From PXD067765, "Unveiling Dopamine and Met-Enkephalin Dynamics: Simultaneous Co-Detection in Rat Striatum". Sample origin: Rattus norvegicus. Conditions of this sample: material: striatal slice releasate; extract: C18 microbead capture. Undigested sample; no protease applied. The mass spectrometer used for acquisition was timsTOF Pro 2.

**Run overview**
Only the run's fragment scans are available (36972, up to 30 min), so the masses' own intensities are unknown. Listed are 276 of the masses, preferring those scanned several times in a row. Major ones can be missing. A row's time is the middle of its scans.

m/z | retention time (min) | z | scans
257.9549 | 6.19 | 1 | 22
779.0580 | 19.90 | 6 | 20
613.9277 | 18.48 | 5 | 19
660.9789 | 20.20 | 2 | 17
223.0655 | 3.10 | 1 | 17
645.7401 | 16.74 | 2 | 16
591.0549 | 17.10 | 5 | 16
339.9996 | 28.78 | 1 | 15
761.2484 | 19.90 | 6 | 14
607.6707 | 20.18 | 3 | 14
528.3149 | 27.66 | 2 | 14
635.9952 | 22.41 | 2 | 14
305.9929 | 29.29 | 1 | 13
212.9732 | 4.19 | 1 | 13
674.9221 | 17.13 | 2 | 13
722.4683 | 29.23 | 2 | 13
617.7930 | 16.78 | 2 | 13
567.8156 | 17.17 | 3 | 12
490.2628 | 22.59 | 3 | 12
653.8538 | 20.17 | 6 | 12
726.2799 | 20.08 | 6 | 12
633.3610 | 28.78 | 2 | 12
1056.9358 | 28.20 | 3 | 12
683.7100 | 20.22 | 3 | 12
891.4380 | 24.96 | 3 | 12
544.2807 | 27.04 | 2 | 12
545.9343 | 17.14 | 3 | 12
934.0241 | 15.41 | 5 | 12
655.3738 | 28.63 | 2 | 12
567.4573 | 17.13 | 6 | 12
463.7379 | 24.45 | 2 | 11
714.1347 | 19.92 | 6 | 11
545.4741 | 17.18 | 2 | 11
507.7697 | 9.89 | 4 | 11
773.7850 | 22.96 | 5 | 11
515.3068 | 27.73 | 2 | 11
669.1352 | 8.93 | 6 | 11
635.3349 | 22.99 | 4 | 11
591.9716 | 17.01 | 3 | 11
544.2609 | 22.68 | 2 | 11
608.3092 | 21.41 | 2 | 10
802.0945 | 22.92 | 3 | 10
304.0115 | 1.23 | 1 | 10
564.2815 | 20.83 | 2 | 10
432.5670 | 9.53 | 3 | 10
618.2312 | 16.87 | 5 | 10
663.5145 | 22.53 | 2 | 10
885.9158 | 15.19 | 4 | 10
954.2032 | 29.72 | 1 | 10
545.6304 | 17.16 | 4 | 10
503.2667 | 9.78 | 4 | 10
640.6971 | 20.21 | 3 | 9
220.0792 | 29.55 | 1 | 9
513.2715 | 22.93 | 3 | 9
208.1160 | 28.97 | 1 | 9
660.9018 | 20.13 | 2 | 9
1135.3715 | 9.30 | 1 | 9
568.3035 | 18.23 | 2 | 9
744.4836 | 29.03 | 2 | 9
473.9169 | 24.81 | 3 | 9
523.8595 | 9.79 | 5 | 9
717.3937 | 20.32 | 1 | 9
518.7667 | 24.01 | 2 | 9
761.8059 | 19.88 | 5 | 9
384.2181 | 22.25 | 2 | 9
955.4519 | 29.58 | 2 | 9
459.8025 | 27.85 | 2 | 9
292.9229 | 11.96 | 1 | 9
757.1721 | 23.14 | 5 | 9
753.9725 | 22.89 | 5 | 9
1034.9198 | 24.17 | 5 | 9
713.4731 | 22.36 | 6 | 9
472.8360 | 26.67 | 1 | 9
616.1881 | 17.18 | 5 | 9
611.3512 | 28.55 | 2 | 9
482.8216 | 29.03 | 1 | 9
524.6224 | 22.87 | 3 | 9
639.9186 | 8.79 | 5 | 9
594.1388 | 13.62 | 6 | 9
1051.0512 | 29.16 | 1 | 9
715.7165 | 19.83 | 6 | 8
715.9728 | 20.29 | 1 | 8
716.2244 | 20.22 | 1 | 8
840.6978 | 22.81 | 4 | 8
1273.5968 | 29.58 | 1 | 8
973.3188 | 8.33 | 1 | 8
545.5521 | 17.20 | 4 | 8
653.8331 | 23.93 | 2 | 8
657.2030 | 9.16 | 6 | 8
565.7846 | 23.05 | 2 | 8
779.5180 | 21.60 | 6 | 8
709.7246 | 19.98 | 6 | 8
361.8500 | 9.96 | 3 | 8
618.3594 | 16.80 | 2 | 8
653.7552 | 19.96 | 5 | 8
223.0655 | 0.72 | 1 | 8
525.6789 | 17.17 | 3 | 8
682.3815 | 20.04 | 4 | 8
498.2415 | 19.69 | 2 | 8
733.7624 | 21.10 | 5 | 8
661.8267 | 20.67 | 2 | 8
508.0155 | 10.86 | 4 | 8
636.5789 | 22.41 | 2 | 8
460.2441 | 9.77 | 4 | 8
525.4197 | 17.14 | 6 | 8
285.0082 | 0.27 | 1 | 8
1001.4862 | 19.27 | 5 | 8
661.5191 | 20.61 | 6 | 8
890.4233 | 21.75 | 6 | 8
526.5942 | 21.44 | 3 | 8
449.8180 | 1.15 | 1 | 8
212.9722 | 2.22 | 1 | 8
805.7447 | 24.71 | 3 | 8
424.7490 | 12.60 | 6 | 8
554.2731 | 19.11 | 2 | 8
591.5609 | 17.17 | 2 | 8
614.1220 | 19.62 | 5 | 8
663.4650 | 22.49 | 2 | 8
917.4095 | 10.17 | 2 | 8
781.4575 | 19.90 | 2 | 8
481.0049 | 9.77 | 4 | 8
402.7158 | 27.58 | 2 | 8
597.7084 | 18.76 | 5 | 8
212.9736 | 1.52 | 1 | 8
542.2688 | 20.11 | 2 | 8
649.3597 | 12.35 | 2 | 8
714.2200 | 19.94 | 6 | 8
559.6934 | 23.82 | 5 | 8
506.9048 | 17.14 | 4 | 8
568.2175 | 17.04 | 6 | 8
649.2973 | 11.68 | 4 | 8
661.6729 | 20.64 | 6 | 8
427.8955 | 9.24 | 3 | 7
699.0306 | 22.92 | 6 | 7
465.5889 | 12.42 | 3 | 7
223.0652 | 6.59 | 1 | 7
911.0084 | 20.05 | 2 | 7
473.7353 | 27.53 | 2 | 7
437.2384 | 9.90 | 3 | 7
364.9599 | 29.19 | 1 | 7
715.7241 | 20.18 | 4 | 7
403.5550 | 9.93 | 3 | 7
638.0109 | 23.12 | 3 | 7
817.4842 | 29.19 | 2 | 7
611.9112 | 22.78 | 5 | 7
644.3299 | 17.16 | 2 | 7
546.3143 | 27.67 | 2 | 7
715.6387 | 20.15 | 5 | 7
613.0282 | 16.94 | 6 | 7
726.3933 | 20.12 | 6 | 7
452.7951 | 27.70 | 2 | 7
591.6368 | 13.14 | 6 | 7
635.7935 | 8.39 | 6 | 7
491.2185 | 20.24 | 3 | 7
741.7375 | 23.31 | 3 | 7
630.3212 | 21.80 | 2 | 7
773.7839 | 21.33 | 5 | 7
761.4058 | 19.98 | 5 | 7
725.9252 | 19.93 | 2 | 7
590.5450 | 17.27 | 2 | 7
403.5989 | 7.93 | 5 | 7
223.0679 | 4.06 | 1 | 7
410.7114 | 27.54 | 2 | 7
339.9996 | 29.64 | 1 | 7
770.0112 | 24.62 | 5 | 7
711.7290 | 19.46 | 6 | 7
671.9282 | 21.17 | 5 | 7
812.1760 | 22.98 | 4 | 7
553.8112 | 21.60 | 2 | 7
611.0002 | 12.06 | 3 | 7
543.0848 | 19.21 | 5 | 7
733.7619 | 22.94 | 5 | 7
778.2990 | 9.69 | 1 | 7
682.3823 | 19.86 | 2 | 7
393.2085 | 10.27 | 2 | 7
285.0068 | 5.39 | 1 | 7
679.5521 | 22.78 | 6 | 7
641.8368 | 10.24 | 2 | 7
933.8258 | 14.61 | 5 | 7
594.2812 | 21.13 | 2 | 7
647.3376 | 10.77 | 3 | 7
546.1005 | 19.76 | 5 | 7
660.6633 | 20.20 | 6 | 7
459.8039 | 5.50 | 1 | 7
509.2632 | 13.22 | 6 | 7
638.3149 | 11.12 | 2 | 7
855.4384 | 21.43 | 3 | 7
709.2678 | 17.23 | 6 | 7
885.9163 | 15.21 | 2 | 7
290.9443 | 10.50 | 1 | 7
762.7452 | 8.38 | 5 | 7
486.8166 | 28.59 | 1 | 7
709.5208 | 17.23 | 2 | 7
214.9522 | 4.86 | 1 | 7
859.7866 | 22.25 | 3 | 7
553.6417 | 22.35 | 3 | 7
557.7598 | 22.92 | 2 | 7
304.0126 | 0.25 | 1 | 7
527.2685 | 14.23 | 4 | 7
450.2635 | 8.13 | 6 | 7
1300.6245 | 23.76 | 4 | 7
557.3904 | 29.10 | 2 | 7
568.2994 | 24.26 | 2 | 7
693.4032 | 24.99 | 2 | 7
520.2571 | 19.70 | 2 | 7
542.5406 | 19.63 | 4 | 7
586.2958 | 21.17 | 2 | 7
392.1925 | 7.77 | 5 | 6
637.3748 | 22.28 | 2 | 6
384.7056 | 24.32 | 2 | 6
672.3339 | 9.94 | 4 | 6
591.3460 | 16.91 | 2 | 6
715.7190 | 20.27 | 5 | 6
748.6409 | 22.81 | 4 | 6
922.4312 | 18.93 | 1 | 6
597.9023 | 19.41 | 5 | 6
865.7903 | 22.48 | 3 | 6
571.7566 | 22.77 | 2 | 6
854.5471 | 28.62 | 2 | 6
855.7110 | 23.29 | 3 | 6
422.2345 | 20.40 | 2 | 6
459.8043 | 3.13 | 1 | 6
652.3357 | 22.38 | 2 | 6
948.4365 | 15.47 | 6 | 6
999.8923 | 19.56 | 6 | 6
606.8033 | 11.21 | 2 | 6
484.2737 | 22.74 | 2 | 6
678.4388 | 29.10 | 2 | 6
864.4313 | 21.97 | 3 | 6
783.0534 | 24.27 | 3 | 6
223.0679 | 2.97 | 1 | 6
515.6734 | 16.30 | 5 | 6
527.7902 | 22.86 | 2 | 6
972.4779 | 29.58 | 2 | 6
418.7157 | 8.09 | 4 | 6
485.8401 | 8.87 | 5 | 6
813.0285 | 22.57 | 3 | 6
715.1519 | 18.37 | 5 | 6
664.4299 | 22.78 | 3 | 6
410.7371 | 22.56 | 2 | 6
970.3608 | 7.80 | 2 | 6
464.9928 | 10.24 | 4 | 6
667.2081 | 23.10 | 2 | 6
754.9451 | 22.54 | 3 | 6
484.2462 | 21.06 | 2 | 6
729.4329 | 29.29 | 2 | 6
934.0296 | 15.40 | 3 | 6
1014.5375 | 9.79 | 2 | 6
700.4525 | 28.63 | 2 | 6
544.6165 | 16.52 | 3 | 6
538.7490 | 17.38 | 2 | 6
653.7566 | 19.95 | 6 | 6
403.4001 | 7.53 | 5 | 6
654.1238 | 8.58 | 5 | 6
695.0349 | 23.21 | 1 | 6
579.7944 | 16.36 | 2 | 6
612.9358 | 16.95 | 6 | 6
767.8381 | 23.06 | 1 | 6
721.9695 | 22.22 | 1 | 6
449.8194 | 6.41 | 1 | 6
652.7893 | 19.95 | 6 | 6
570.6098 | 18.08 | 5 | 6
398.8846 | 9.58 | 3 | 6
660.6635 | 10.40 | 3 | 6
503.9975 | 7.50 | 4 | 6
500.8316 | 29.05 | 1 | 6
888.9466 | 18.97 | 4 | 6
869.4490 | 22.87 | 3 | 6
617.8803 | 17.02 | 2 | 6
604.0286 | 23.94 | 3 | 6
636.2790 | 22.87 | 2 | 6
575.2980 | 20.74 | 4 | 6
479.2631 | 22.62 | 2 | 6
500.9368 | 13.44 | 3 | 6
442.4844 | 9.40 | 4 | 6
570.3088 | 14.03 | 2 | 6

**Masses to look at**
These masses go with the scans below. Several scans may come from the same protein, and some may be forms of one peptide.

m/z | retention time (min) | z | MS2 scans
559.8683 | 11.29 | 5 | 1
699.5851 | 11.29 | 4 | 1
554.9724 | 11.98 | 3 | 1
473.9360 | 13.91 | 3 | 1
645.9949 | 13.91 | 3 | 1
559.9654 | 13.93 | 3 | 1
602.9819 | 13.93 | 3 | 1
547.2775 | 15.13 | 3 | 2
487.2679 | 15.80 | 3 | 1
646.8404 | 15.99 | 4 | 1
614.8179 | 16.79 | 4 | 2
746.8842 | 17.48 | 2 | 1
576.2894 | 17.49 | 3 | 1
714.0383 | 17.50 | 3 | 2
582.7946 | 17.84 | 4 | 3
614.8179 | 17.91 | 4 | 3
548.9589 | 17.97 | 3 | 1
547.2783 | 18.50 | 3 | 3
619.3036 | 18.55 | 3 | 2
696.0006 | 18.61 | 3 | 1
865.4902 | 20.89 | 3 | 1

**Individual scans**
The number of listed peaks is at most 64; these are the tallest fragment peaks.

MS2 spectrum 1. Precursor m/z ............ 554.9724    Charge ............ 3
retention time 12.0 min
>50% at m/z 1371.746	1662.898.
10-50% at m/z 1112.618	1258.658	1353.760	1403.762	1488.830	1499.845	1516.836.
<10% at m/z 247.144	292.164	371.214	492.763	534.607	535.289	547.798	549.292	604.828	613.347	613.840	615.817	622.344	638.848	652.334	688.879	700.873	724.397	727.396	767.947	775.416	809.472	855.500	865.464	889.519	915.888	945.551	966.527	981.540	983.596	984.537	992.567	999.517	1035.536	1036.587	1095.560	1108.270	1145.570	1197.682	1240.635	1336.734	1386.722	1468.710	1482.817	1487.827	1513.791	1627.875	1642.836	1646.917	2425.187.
Top candidate: YKIIRTNEKEQLQ
Estimated probability: 98%
Not ruled out: none
From: Alpha-internexin (Ina, P23565)
Fragment annotation:
b2: 292.164
parent-NH3+++: 549.292
b7: 889.519
y9: 1145.570
y10: 1258.658
y11: 1371.746
b11-NH3: 1386.722
b11: 1403.762
y12-NH3: 1482.817
a12: 1488.830
y12: 1499.845
b12: 1516.836
parent: 1662.898

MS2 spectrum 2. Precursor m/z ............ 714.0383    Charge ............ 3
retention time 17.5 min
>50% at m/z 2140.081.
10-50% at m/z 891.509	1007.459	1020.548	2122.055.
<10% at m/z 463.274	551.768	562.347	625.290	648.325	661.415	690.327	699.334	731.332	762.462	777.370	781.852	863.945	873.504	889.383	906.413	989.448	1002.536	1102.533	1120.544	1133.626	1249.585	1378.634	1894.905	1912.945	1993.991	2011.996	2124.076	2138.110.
Top candidate: KVGESFEETLEETVVSTKK
Estimated probability: 99%
Not ruled out: none
From: Alpha-internexin (Ina, P23565)
Fragment annotation:
y4: 463.274
b10-H2O++: 551.768
y5: 562.347
b11++: 625.290
b6: 648.325
y6: 661.415
b13-H2O++: 731.332
y7: 762.462
b7: 777.370
y15++: 863.945
y8-H2O: 873.504
b8-NH3: 889.383
y8: 891.509
b8: 906.413
b9-H2O: 989.448
y9-H2O: 1002.536
b9: 1007.459
y9: 1020.548
b10-H2O: 1102.533
b10: 1120.544
y10: 1133.626
b11: 1249.585
b12: 1378.634
y17-H2O: 1894.905
y17: 1912.945
b18: 1993.991
y18: 2011.996
parent: 2140.081

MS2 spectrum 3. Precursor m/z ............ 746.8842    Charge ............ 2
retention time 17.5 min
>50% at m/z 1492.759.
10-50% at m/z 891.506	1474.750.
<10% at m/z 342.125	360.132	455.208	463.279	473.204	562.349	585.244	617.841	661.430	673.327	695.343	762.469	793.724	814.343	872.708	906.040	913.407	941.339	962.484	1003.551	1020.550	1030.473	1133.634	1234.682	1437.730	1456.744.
Relative to scan 2, this peptide measures about 647.34 Da lighter. Shared peaks include that scan's y4, y5, y6, y7, y8, y9 and y10.
Top candidate: EETLEETVVSTKK
Estimated probability: 99%
Not ruled out: none
From: Alpha-internexin (Ina, P23565)
Fragment annotation:
b3-H2O: 342.125
b3: 360.132
b4-H2O: 455.208
y4: 463.279
y5: 562.349
y11++: 617.841
y6: 661.430
y7: 762.469
b7-H2O: 814.343
y8: 891.506
b8-H2O: 913.407
y9: 1020.550
b9: 1030.473
y10: 1133.634
y11: 1234.682
parent: 1492.759

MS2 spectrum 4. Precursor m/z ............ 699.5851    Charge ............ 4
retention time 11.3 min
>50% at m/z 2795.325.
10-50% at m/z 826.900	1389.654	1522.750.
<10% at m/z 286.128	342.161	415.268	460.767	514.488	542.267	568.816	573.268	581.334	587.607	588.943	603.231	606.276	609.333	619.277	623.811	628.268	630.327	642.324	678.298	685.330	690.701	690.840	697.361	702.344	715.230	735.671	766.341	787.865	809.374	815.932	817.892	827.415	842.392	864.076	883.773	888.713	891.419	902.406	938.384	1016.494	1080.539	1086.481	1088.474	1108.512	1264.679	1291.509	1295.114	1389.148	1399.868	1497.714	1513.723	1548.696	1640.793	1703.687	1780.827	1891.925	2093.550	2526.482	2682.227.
Top candidate: LKKEEEEEEEEEEGASKEVTKKTS
Estimated probability: 90%
Not ruled out: none
From: Alpha-internexin (Ina, P23565)
Fragment annotation:
y8++: 460.767
b14+++: 573.268
y12-H2O++: 623.811
b10-H2O++: 628.268
y13++: 697.361
b12++: 766.341
y21+++: 809.374
y15-NH3++: 817.892
b16++: 938.384
y12: 1264.679
b22++: 1295.114
y14: 1522.750
y16: 1780.827
y17-H2O: 1891.925
y23: 2682.227
parent: 2795.325

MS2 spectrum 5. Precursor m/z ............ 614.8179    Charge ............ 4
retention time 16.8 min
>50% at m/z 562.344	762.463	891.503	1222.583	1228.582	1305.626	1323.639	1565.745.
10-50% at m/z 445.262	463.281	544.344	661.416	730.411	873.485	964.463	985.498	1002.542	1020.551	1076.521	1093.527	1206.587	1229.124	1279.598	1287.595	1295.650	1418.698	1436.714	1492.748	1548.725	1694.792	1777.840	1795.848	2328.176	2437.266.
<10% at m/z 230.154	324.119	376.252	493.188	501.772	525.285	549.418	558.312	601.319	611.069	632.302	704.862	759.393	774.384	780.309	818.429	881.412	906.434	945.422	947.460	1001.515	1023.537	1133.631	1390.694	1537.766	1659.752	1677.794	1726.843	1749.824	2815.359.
Against scan 2, this peptide measures about 316.15 Da heavier. Shared peaks include scan 2's y4, y5, y6, y7, y8, y9 and y10. Moved by the same mass: scan 2's b7 to 1093.527 (b10 here), b8 to 1222.583 (b11 here), b10 to 1436.714 (b13 here), b11 to 1565.745 (b14 here), b12 to 1694.792 (b15 here).
Top candidate: KTSKVGESFEETLEETVVSTKK
Estimated probability: 99%
Not ruled out: none
From: Alpha-internexin (Ina, P23565)
Fragment annotation:
b2: 230.154
y3: 376.252
b4: 445.262
y4: 463.281
ESFE internal: 493.188
y9-H2O++: 501.772
b5: 544.344
y10-H2O++: 558.312
y5: 562.344
b17+++: 632.302
y6: 661.416
b7: 730.411
y7: 762.463
b14-H2O++: 774.384
y8-H2O: 873.485
y8: 891.503
b9-NH3: 947.460
y9-H2O: 1002.542
y9: 1020.551
b10-NH3: 1076.521
b10: 1093.527
y10: 1133.631
b11: 1222.583
a12: 1295.650
b12-H2O: 1305.626
b12: 1323.639
b13-H2O: 1418.698
b13: 1436.714
y13: 1492.748
a14: 1537.766
b14-NH3: 1548.725
b14: 1565.745
b15-NH3: 1677.794
b15: 1694.792
y15: 1726.843
b16-H2O: 1777.840
b16: 1795.848
y21: 2328.176

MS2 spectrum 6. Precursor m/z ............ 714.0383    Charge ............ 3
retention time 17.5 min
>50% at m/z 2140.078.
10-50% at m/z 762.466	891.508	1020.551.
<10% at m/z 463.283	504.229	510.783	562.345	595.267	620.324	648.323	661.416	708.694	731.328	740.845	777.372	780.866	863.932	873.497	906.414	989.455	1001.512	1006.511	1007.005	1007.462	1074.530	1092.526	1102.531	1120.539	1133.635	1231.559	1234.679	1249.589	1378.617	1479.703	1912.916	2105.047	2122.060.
The same precursor as scan 2 and at about the same time. Shared peaks include scan 2's y5, y6, y7, y8, y9, y10, y15++ and y17.
Top candidate: KVGESFEETLEETVVSTKK
Estimated probability: 99%
Not ruled out: none
From: Alpha-internexin (Ina, P23565)
Fragment annotation:
y4: 463.283
b9++: 504.229
y9++: 510.783
y5: 562.345
b6: 648.323
y6: 661.416
b13-H2O++: 731.328
y7: 762.466
b7: 777.372
b14-H2O++: 780.866
y15++: 863.932
y8-H2O: 873.497
y8: 891.508
b8: 906.414
b9-H2O: 989.455
y18++: 1006.511
b9: 1007.462
y9: 1020.551
b10-H2O: 1102.531
b10: 1120.539
y10: 1133.635
b11-H2O: 1231.559
y11: 1234.679
b11: 1249.589
b12: 1378.617
b13: 1479.703
y17: 1912.916
parent: 2140.078

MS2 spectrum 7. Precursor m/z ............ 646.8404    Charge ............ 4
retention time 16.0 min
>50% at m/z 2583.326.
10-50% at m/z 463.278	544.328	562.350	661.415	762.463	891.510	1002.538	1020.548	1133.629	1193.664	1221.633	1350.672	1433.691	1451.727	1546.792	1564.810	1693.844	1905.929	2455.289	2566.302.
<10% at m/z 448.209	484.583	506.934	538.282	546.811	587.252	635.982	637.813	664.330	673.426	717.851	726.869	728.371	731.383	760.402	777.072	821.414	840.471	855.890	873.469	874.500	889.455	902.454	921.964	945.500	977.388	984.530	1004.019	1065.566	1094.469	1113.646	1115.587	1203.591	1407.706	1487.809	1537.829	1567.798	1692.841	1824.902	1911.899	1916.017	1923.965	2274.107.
Compared with scan 5, this peptide measures about 128.09 Da heavier. Shared peaks include scan 5's y4, y5, y6, y7, y8, y9 and y10. Shifted by that mass: scan 5's b10 to 1221.633 (b11 here), b11 to 1350.672 (b12 here), b12 to 1451.727 (b13 here), b13 to 1564.810 (b14 here), b14 to 1693.844 (b15 here).
Top candidate: KKTSKVGESFEETLEETVVSTKK
Estimated probability: 99%
Not ruled out: none
From: Alpha-internexin (Ina, P23565)
Fragment annotation:
y4: 463.278
b13+++: 484.583
b10-NH3++: 538.282
y5-H2O: 544.328
b10++: 546.811
y5: 562.350
y6: 661.415
b13-NH3++: 717.851
y7: 762.463
b8-H2O: 840.471
y8: 891.510
y9-H2O: 1002.538
y9: 1020.548
y10: 1133.629
b11: 1221.633
b12: 1350.672
b13-H2O: 1433.691
b13: 1451.727
b14-H2O: 1546.792
b14: 1564.810
b15: 1693.844
b17-H2O: 1905.929
b17: 1923.965

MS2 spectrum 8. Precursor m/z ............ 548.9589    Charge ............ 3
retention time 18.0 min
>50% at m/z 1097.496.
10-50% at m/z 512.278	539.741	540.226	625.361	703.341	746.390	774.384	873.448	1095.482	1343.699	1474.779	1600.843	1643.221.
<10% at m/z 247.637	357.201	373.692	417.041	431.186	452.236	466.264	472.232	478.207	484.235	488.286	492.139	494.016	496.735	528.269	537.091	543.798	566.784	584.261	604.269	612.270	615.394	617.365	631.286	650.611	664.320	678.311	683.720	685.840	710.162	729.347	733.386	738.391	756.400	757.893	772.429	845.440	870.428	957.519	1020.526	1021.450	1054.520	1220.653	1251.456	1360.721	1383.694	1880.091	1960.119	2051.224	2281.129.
Top candidate: GLNDRFAVFIEKVH
Estimated probability: 95%
Not ruled out: none
From: Alpha-internexin (Ina, P23565)
Fragment annotation:
y4-H2O++: 247.637
y4: 512.278
y5: 625.361
b6: 703.341
a7: 746.390
y6: 772.429
b7: 774.384
b8: 873.448
b9: 1020.526
y11-NH3: 1343.699
y11: 1360.721
y12: 1474.779

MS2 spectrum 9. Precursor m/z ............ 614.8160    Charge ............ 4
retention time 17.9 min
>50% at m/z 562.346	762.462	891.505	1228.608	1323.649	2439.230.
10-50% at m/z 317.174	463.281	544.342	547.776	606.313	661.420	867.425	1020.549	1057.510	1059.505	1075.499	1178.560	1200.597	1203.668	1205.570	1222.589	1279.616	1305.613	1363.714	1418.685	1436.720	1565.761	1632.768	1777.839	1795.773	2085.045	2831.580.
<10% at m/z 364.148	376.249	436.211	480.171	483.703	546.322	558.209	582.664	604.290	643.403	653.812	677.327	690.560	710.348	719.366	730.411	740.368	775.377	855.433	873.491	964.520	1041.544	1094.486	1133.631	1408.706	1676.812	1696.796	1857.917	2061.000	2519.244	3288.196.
The same precursor as scan 5. Shared peaks include scan 5's y3, y4, y5, y6, y7, y8, y9 and y10.
Top candidate: KTSKVGESFEETLEETVVSTKK
Estimated probability: 99%
Not ruled out: none
From: Alpha-internexin (Ina, P23565)
Fragment annotation:
b3: 317.174
ESF internal: 364.148
y3: 376.249
y4: 463.281
b5: 544.342
y5: 562.346
y6-H2O: 643.403
b12-NH3++: 653.812
y6: 661.420
b13-NH3++: 710.348
b7: 730.411
y7: 762.462
y15-NH3++: 855.433
y8-H2O: 873.491
y8: 891.505
b9: 964.520
y9: 1020.549
y10: 1133.631
b11-NH3: 1205.570
b11: 1222.589
b12-H2O: 1305.613
b12: 1323.649
y12: 1363.714
a13: 1408.706
b13-H2O: 1418.685
b13: 1436.720
b14: 1565.761
b15-H2O: 1676.812
b16-H2O: 1777.839

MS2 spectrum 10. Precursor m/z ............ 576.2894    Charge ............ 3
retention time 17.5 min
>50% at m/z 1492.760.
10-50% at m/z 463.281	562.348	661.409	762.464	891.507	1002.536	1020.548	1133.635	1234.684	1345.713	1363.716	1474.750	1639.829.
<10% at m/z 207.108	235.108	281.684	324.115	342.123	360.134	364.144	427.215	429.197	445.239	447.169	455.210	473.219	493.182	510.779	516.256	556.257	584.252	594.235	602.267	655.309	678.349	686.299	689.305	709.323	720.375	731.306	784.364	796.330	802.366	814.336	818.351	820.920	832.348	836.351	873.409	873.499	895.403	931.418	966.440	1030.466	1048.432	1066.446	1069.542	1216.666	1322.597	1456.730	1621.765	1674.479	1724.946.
Relative to scan 3, the neutral mass is about 234.09 Da heavier. The peaks in common include scan 3's y4, y5, y7, y8, y9, y10 and y11. Moved by the same mass: that scan's b3 to 594.235 (b5 here).
Top candidate: SFEETLEETVVSTKK
Estimated probability: 99%
Not ruled out: none
From: Alpha-internexin (Ina, P23565)
Fragment annotation:
a2: 207.108
b2: 235.108
y5++: 281.684
EET-H2O internal: 342.123
EET internal: 360.134
b3: 364.144
y4: 463.281
EETL internal: 473.219
b4: 493.182
y9++: 510.779
y5: 562.348
b5: 594.235
y6: 661.409
b6-H2O: 689.305
y7: 762.464
b7-H2O: 818.351
b7: 836.351
y8-H2O: 873.499
y8: 891.507
y9-H2O: 1002.536
y9: 1020.548
b9-H2O: 1048.432
b9: 1066.446
y10: 1133.635
y11-H2O: 1216.666
y11: 1234.684
y12-H2O: 1345.713
y12: 1363.716
y13-H2O: 1474.750
y13: 1492.760
y14: 1639.829

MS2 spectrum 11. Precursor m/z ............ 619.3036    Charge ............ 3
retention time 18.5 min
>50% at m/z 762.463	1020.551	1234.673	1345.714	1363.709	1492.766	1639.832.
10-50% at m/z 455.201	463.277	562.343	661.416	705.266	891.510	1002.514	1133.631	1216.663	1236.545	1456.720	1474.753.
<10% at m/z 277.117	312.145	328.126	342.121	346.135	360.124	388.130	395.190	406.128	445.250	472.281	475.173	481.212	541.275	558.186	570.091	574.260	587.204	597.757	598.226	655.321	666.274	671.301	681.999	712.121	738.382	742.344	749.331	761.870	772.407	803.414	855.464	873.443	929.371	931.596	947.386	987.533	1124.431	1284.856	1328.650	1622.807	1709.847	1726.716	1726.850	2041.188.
Compared with scan 10, this peptide measures about 129.04 Da heavier. The peaks in common include that scan's y7, y8, y9, y10, y11, y12, y13 and y14.
Top candidate: ESFEETLEETVVSTKK
Estimated probability: 99%
Not ruled out: none
From: Alpha-internexin (Ina, P23565)
Fragment annotation:
FE internal: 277.117
b3-H2O: 346.135
y4: 463.277
b4-H2O: 475.173
y5: 562.343
y6: 661.416
b6-H2O: 705.266
y13-NH3++: 738.382
y7: 762.463
y8: 891.510
b8-H2O: 947.386
y9-H2O: 1002.514
y9: 1020.551
y10: 1133.631
y11-H2O: 1216.663
y11: 1234.673
y12-H2O: 1345.714
y12: 1363.709
y13-H2O: 1474.753
y13: 1492.766
y14-NH3: 1622.807
y14: 1639.832
b15: 1709.847
y15: 1726.850

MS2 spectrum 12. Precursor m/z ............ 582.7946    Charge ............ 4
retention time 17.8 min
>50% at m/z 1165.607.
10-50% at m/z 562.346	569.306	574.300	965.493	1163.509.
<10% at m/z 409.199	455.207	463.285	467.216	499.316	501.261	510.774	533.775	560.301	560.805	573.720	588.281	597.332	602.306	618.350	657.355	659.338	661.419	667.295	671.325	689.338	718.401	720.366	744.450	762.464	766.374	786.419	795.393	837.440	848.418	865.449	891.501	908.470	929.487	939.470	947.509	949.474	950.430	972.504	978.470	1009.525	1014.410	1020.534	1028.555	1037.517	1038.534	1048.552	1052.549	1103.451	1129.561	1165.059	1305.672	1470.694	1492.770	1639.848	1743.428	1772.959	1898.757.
Against scan 9, the neutral mass is about 128.09 Da lighter. The peaks in common include that scan's y4, y5, y6, y7, y8 and y9.
Top candidate: TSKVGESFEETLEETVVSTKK
Estimated probability: 99%
Not ruled out: none
From: Alpha-internexin (Ina, P23565)
Fragment annotation:
y4: 463.285
y9++: 510.774
y5: 562.346
b6: 602.306
y6: 661.419
y18+++: 671.325
b7: 689.338
y7-H2O: 744.450
y7: 762.464
y8: 891.501
y9: 1020.534
y13: 1492.770
y14: 1639.848

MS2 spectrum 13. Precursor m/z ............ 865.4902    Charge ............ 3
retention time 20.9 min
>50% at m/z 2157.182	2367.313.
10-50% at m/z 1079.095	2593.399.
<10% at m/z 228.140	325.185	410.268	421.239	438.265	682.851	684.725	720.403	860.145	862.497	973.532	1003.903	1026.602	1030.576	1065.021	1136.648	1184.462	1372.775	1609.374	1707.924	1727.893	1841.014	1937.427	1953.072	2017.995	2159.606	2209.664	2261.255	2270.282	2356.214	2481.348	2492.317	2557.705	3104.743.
Top candidate: LNPLPNPSYLLPPRILSSTTSKVS
Estimated probability: 90%
Not ruled out: none
From: Alpha-internexin (Ina, P23565)
Fragment annotation:
b2: 228.140
b3: 325.185
a4: 410.268
b4-NH3: 421.239
b4: 438.265
y18++: 973.532
y19++: 1030.576
y20++: 1079.095
y13: 1372.775
y20: 2157.182
y21: 2270.282
y22: 2367.313
y23: 2481.348

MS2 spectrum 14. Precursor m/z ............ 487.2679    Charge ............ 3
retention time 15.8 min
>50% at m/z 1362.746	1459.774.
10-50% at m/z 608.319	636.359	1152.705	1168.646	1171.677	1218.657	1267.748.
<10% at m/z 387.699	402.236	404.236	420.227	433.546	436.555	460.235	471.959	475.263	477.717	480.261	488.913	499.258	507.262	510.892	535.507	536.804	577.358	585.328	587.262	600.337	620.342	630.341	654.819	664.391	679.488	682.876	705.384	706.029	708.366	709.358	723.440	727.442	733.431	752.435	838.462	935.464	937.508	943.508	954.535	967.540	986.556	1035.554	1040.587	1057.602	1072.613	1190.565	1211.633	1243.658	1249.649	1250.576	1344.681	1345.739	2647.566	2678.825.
Top candidate: PPRILSSTTSKVSS
Estimated probability: 99%
Not ruled out: none
From: Alpha-internexin (Ina, P23565)
Fragment annotation:
y4-H2O: 402.236
y4: 420.227
y5: 507.262
b5: 577.358
y6: 608.319
b6: 664.391
y7: 709.358
b7-H2O: 733.431
b10: 1040.587
b11: 1168.646
b12: 1267.748
y13-H2O: 1344.681
y13-NH3: 1345.739
y13: 1362.746
parent: 1459.774

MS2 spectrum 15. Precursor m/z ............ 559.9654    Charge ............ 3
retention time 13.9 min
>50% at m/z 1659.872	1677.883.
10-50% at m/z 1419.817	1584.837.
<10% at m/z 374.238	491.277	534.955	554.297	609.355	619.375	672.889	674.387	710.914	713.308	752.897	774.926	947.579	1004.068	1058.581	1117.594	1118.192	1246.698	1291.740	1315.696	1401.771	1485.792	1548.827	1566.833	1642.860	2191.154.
Top candidate: EEGASKEVTKKTSKVG
Estimated probability: 90%
Not ruled out: none
From: Alpha-internexin (Ina, P23565)
Fragment annotation:
y7++: 374.238
y5: 491.277
parent-NH3+++: 554.297
y6: 619.375
y13-H2O++: 672.889
b7-H2O: 713.308
y15++: 774.926
y9: 947.579
y10-H2O: 1058.581
y12: 1291.740
y14-H2O: 1401.771
y14: 1419.817
b14-H2O: 1485.792
y15: 1548.827
b15-H2O: 1584.837
parent: 1677.883

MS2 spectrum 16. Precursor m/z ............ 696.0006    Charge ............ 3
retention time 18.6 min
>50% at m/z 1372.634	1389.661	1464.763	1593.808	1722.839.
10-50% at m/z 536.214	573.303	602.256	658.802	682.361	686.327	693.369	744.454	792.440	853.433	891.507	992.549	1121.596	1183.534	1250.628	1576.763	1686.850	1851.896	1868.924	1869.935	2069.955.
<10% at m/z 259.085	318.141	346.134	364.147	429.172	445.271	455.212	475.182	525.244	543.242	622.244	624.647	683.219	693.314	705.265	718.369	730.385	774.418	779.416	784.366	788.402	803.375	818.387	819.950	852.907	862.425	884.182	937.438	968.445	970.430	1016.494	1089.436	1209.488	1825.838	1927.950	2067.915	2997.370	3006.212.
Relative to scan 11, the neutral mass is about 230.09 Da heavier. Moved by the same mass: scan 11's y4 to 693.369 (y6 here), y5 to 792.440 (y7 here), y6 to 891.507 (y8 here), y7 to 992.549 (y9 here), y8 to 1121.596 (y10 here).
Top candidate: ESFEETLEETVVSTKKTE
Estimated probability: 99%
Not ruled out: none
From: Alpha-internexin (Ina, P23565)
Fragment annotation:
b3-H2O: 346.134
b3: 364.147
STKK internal: 445.271
b4-H2O: 475.182
y12++: 682.361
y6: 693.369
b6-H2O: 705.265
y7-H2O: 774.418
y14-H2O++: 788.402
y7: 792.440
y15-H2O++: 852.907
y8: 891.507
y9: 992.549
y10: 1121.596
y11: 1250.628
y13: 1464.763
y14-NH3: 1576.763
y14: 1593.808
y15: 1722.839
y16-H2O: 1851.896
y16: 1869.935

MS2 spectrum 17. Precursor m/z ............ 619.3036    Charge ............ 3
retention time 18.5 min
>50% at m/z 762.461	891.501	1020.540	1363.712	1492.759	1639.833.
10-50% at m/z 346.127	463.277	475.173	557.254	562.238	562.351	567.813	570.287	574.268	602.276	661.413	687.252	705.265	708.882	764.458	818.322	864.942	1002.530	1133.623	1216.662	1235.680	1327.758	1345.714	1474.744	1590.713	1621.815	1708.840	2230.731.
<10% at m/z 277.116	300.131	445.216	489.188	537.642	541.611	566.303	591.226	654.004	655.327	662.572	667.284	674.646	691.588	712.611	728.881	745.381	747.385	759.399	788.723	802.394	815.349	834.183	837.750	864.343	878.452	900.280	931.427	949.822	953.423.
The same precursor as scan 11 and at about the same time. Recurring here: scan 11's y6, y7, y8, y9, y10, y12, y13 and y14.
Top candidate: ESFEETLEETVVSTKK
Estimated probability: 99%
Not ruled out: none
From: Alpha-internexin (Ina, P23565)
Fragment annotation:
FE internal: 277.116
y4: 463.277
b4-H2O: 475.173
y5: 562.351
y6: 661.413
b6-H2O: 705.265
y7: 762.461
y8: 891.501
y9-H2O: 1002.530
y9: 1020.540
y10: 1133.623
y11-H2O: 1216.662
y12-H2O: 1345.714
y12: 1363.712
y13-H2O: 1474.744
y13: 1492.759
y14-H2O: 1621.815
y14: 1639.833
y15-H2O: 1708.840

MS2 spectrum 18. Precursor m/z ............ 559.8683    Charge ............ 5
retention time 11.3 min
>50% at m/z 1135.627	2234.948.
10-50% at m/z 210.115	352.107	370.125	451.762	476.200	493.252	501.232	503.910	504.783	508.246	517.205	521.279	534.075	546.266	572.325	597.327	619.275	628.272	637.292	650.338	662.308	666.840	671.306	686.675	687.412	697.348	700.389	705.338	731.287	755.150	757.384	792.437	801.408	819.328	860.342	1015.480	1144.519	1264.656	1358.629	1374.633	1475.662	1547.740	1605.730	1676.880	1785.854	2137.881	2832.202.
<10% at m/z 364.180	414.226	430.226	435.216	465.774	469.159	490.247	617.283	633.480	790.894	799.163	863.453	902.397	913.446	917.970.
Top candidate: LKKEEEEEEEEEEGASKEVTKKTS
Estimated probability: 90%
Not ruled out: none
From: Alpha-internexin (Ina, P23565)
Fragment annotation:
b7-NH3++: 435.216
y8-H2O++: 451.762
b8++: 508.246
b10-H2O++: 628.272
b10++: 637.292
y13++: 697.348
b6: 757.384
y7: 792.437
b8: 1015.480
y11: 1135.627
b9: 1144.519
y12: 1264.656

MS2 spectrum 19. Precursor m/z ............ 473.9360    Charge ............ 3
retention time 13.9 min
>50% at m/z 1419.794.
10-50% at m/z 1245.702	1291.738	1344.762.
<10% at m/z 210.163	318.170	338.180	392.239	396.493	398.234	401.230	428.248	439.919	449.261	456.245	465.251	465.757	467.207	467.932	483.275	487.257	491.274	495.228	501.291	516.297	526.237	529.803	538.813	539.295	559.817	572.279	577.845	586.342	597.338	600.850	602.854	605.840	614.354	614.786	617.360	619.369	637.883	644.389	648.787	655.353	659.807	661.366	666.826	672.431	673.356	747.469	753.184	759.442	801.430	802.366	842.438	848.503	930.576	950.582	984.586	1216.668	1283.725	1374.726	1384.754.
Compared with scan 15, the neutral mass is about 258.09 Da lighter. The peaks in common include that scan's y5, y6 and y12.
Top candidate: GASKEVTKKTSKVG
Estimated probability: 99%
Not ruled out: none
From: Alpha-internexin (Ina, P23565)
Fragment annotation:
b8++: 401.230
parent-H2O+++: 467.932
y5: 491.274
y10-H2O++: 529.803
y10++: 538.813
y11++: 602.854
b12-H2O++: 614.354
y6: 619.369
b7: 673.356
y7: 747.469
b8: 801.430
y8: 848.503
b12: 1245.702
y12: 1291.738
b13: 1344.762
parent: 1419.794

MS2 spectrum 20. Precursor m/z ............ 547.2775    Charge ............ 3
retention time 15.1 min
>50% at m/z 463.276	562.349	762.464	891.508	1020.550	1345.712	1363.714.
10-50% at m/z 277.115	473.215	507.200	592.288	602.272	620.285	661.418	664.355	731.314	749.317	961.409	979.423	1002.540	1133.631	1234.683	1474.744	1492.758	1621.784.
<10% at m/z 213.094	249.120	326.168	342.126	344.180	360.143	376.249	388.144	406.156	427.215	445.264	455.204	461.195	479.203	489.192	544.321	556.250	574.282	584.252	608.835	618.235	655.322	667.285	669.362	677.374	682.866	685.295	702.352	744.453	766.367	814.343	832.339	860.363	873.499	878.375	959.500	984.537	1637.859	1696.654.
Compared with scan 10, the neutral mass is about 87.04 Da lighter. The peaks in common include scan 10's y6, y7, y8, y9, y10, y11, y12 and y13. Moved by the same mass: scan 10's b3 to 277.115 (b2 here), b4 to 406.156 (b3 here), b5 to 507.200 (b4 here), b7 to 749.317 (b6 here), b9 to 979.423 (b8 here).
Top candidate: FEETLEETVVSTKK
Estimated probability: 99%
Not ruled out: none
From: Alpha-internexin (Ina, P23565)
Fragment annotation:
a2: 249.120
b2: 277.115
ETL-H2O internal: 326.168
ETL internal: 344.180
y3: 376.249
b3-H2O: 388.144
b3: 406.156
y4-H2O: 445.264
y4: 463.276
EETL internal: 473.215
a4: 479.203
b4-H2O: 489.192
b4: 507.200
y5: 562.349
a5: 592.288
b5-H2O: 602.272
y11-H2O++: 608.835
b5: 620.285
y6: 661.418
b6-H2O: 731.314
y7-H2O: 744.453
b6: 749.317
y7: 762.464
b7-H2O: 860.363
y8-H2O: 873.499
b7: 878.375
y8: 891.508
b8-H2O: 961.409
b8: 979.423
y9-H2O: 1002.540
y9: 1020.550
y10: 1133.631
y11: 1234.683
y12-H2O: 1345.712
y12: 1363.714
y13-H2O: 1474.744
y13: 1492.758

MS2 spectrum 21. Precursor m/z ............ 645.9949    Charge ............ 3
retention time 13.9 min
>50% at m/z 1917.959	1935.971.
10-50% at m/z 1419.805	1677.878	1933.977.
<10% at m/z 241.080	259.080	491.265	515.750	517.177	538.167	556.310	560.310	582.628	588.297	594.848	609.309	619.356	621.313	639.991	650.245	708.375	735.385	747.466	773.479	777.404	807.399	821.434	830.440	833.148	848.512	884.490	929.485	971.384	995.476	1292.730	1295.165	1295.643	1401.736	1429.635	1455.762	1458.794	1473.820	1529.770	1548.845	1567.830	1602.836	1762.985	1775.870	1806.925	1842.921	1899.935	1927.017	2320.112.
Top candidate: EEEEGASKEVTKKTSKVG
Estimated probability: 90%
Not ruled out: none
From: Alpha-internexin (Ina, P23565)
Fragment annotation:
b2-H2O: 241.080
b4: 517.177
parent-H2O+++: 639.991
y7: 747.466
y16-H2O++: 830.440
y8: 848.512
b9-H2O: 971.384
y14: 1419.805
y15: 1548.845
y16: 1677.878
y17: 1806.925
b17-H2O: 1842.921
parent: 1935.971

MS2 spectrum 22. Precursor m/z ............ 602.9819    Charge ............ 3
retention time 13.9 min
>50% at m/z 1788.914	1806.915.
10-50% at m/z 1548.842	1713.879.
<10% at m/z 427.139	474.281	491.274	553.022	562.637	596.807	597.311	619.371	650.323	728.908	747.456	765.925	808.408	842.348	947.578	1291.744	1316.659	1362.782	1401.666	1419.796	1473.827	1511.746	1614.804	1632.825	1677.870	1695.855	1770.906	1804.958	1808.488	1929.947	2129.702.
Compared with scan 21, this peptide measures about 129.04 Da lighter. The peaks in common include that scan's y7, y14, y15 and y16.
Top candidate: EEEGASKEVTKKTSKVG
Estimated probability: 99%
Not ruled out: none
From: Alpha-internexin (Ina, P23565)
Fragment annotation:
b4-H2O: 427.139
y5: 491.274
parent-NH3+++: 597.311
y6: 619.371
b12-NH3++: 650.323
y7: 747.456
y15-H2O++: 765.925
b15-NH3++: 808.408
b8-H2O: 842.348
y9: 947.578
y12: 1291.744
b12: 1316.659
y13: 1362.782
y14: 1419.796
y15: 1548.842
b15-H2O: 1614.804
b15: 1632.825
y16: 1677.870
b16-H2O: 1713.879
parent: 1806.915

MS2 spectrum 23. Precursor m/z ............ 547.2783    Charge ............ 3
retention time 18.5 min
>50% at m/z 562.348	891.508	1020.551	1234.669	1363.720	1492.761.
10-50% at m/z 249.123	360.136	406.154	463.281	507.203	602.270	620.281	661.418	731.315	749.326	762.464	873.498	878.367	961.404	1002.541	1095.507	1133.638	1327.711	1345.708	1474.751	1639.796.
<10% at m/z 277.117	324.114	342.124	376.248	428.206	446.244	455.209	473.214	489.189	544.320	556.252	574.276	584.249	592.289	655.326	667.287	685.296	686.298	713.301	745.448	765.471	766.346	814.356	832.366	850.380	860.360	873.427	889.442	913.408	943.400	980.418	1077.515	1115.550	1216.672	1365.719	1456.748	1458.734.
The same precursor as scan 20, but 3 min later. The peaks in common include that scan's y6, y7, y8, y9, y10, y11, y12 and y13.
Top candidate: FEETLEETVVSTKK
Estimated probability: 99%
Not ruled out: none
From: Alpha-internexin (Ina, P23565)
Fragment annotation:
a2: 249.123
b2: 277.117
EET-H2O internal: 342.124
EET internal: 360.136
y3: 376.248
b3: 406.154
y4: 463.281
EETL internal: 473.214
b4-H2O: 489.189
b4: 507.203
y5: 562.348
a5: 592.289
b5-H2O: 602.270
b5: 620.281
y6: 661.418
b6-H2O: 731.315
y7-NH3: 745.448
b6: 749.326
y7: 762.464
a7: 850.380
b7-H2O: 860.360
y8-H2O: 873.498
b7: 878.367
y8: 891.508
b8-H2O: 961.404
y9-H2O: 1002.541
y9: 1020.551
y10: 1133.638
y11-H2O: 1216.672
y11: 1234.669
y12-H2O: 1345.708
y12: 1363.720
y13-H2O: 1474.751
y13: 1492.761

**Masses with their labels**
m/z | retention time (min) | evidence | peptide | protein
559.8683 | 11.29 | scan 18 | LKKEEEEEEEEEEGASKEVTKKTS | Ina
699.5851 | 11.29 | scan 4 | LKKEEEEEEEEEEGASKEVTKKTS | Ina
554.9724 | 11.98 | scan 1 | YKIIRTNEKEQLQ | Ina
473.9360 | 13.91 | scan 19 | GASKEVTKKTSKVG | Ina
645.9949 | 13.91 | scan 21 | EEEEGASKEVTKKTSKVG | Ina
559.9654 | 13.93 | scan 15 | EEGASKEVTKKTSKVG | Ina
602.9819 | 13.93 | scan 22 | EEEGASKEVTKKTSKVG | Ina
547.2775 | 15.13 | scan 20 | FEETLEETVVSTKK | Ina
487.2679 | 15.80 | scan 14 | PPRILSSTTSKVSS | Ina
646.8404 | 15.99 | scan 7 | KKTSKVGESFEETLEETVVSTKK | Ina
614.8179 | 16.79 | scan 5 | KTSKVGESFEETLEETVVSTKK | Ina
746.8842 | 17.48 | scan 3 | EETLEETVVSTKK | Ina
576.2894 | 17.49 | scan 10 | SFEETLEETVVSTKK | Ina
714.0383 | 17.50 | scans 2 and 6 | KVGESFEETLEETVVSTKK | Ina
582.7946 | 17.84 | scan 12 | TSKVGESFEETLEETVVSTKK | Ina
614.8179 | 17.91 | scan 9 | KTSKVGESFEETLEETVVSTKK | Ina
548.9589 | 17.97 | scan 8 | GLNDRFAVFIEKVH | Ina
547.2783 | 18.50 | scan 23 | FEETLEETVVSTKK | Ina
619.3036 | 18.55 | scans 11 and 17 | ESFEETLEETVVSTKK | Ina
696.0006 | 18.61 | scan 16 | ESFEETLEETVVSTKKTE | Ina
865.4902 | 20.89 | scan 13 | LNPLPNPSYLLPPRILSSTTSKVS | Ina

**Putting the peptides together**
- Scans 1, 2, 3, 4, 5, 6, 7, 8, 9, 10, 11, 12, 13, 14, 15, 16, 17, 18, 19, 20, 21, 22 and 23: 18 peptides of Alpha-internexin (Ina, P23565). These scans cover residues 87-113, 417-441 and 446-490 of its 505 residues.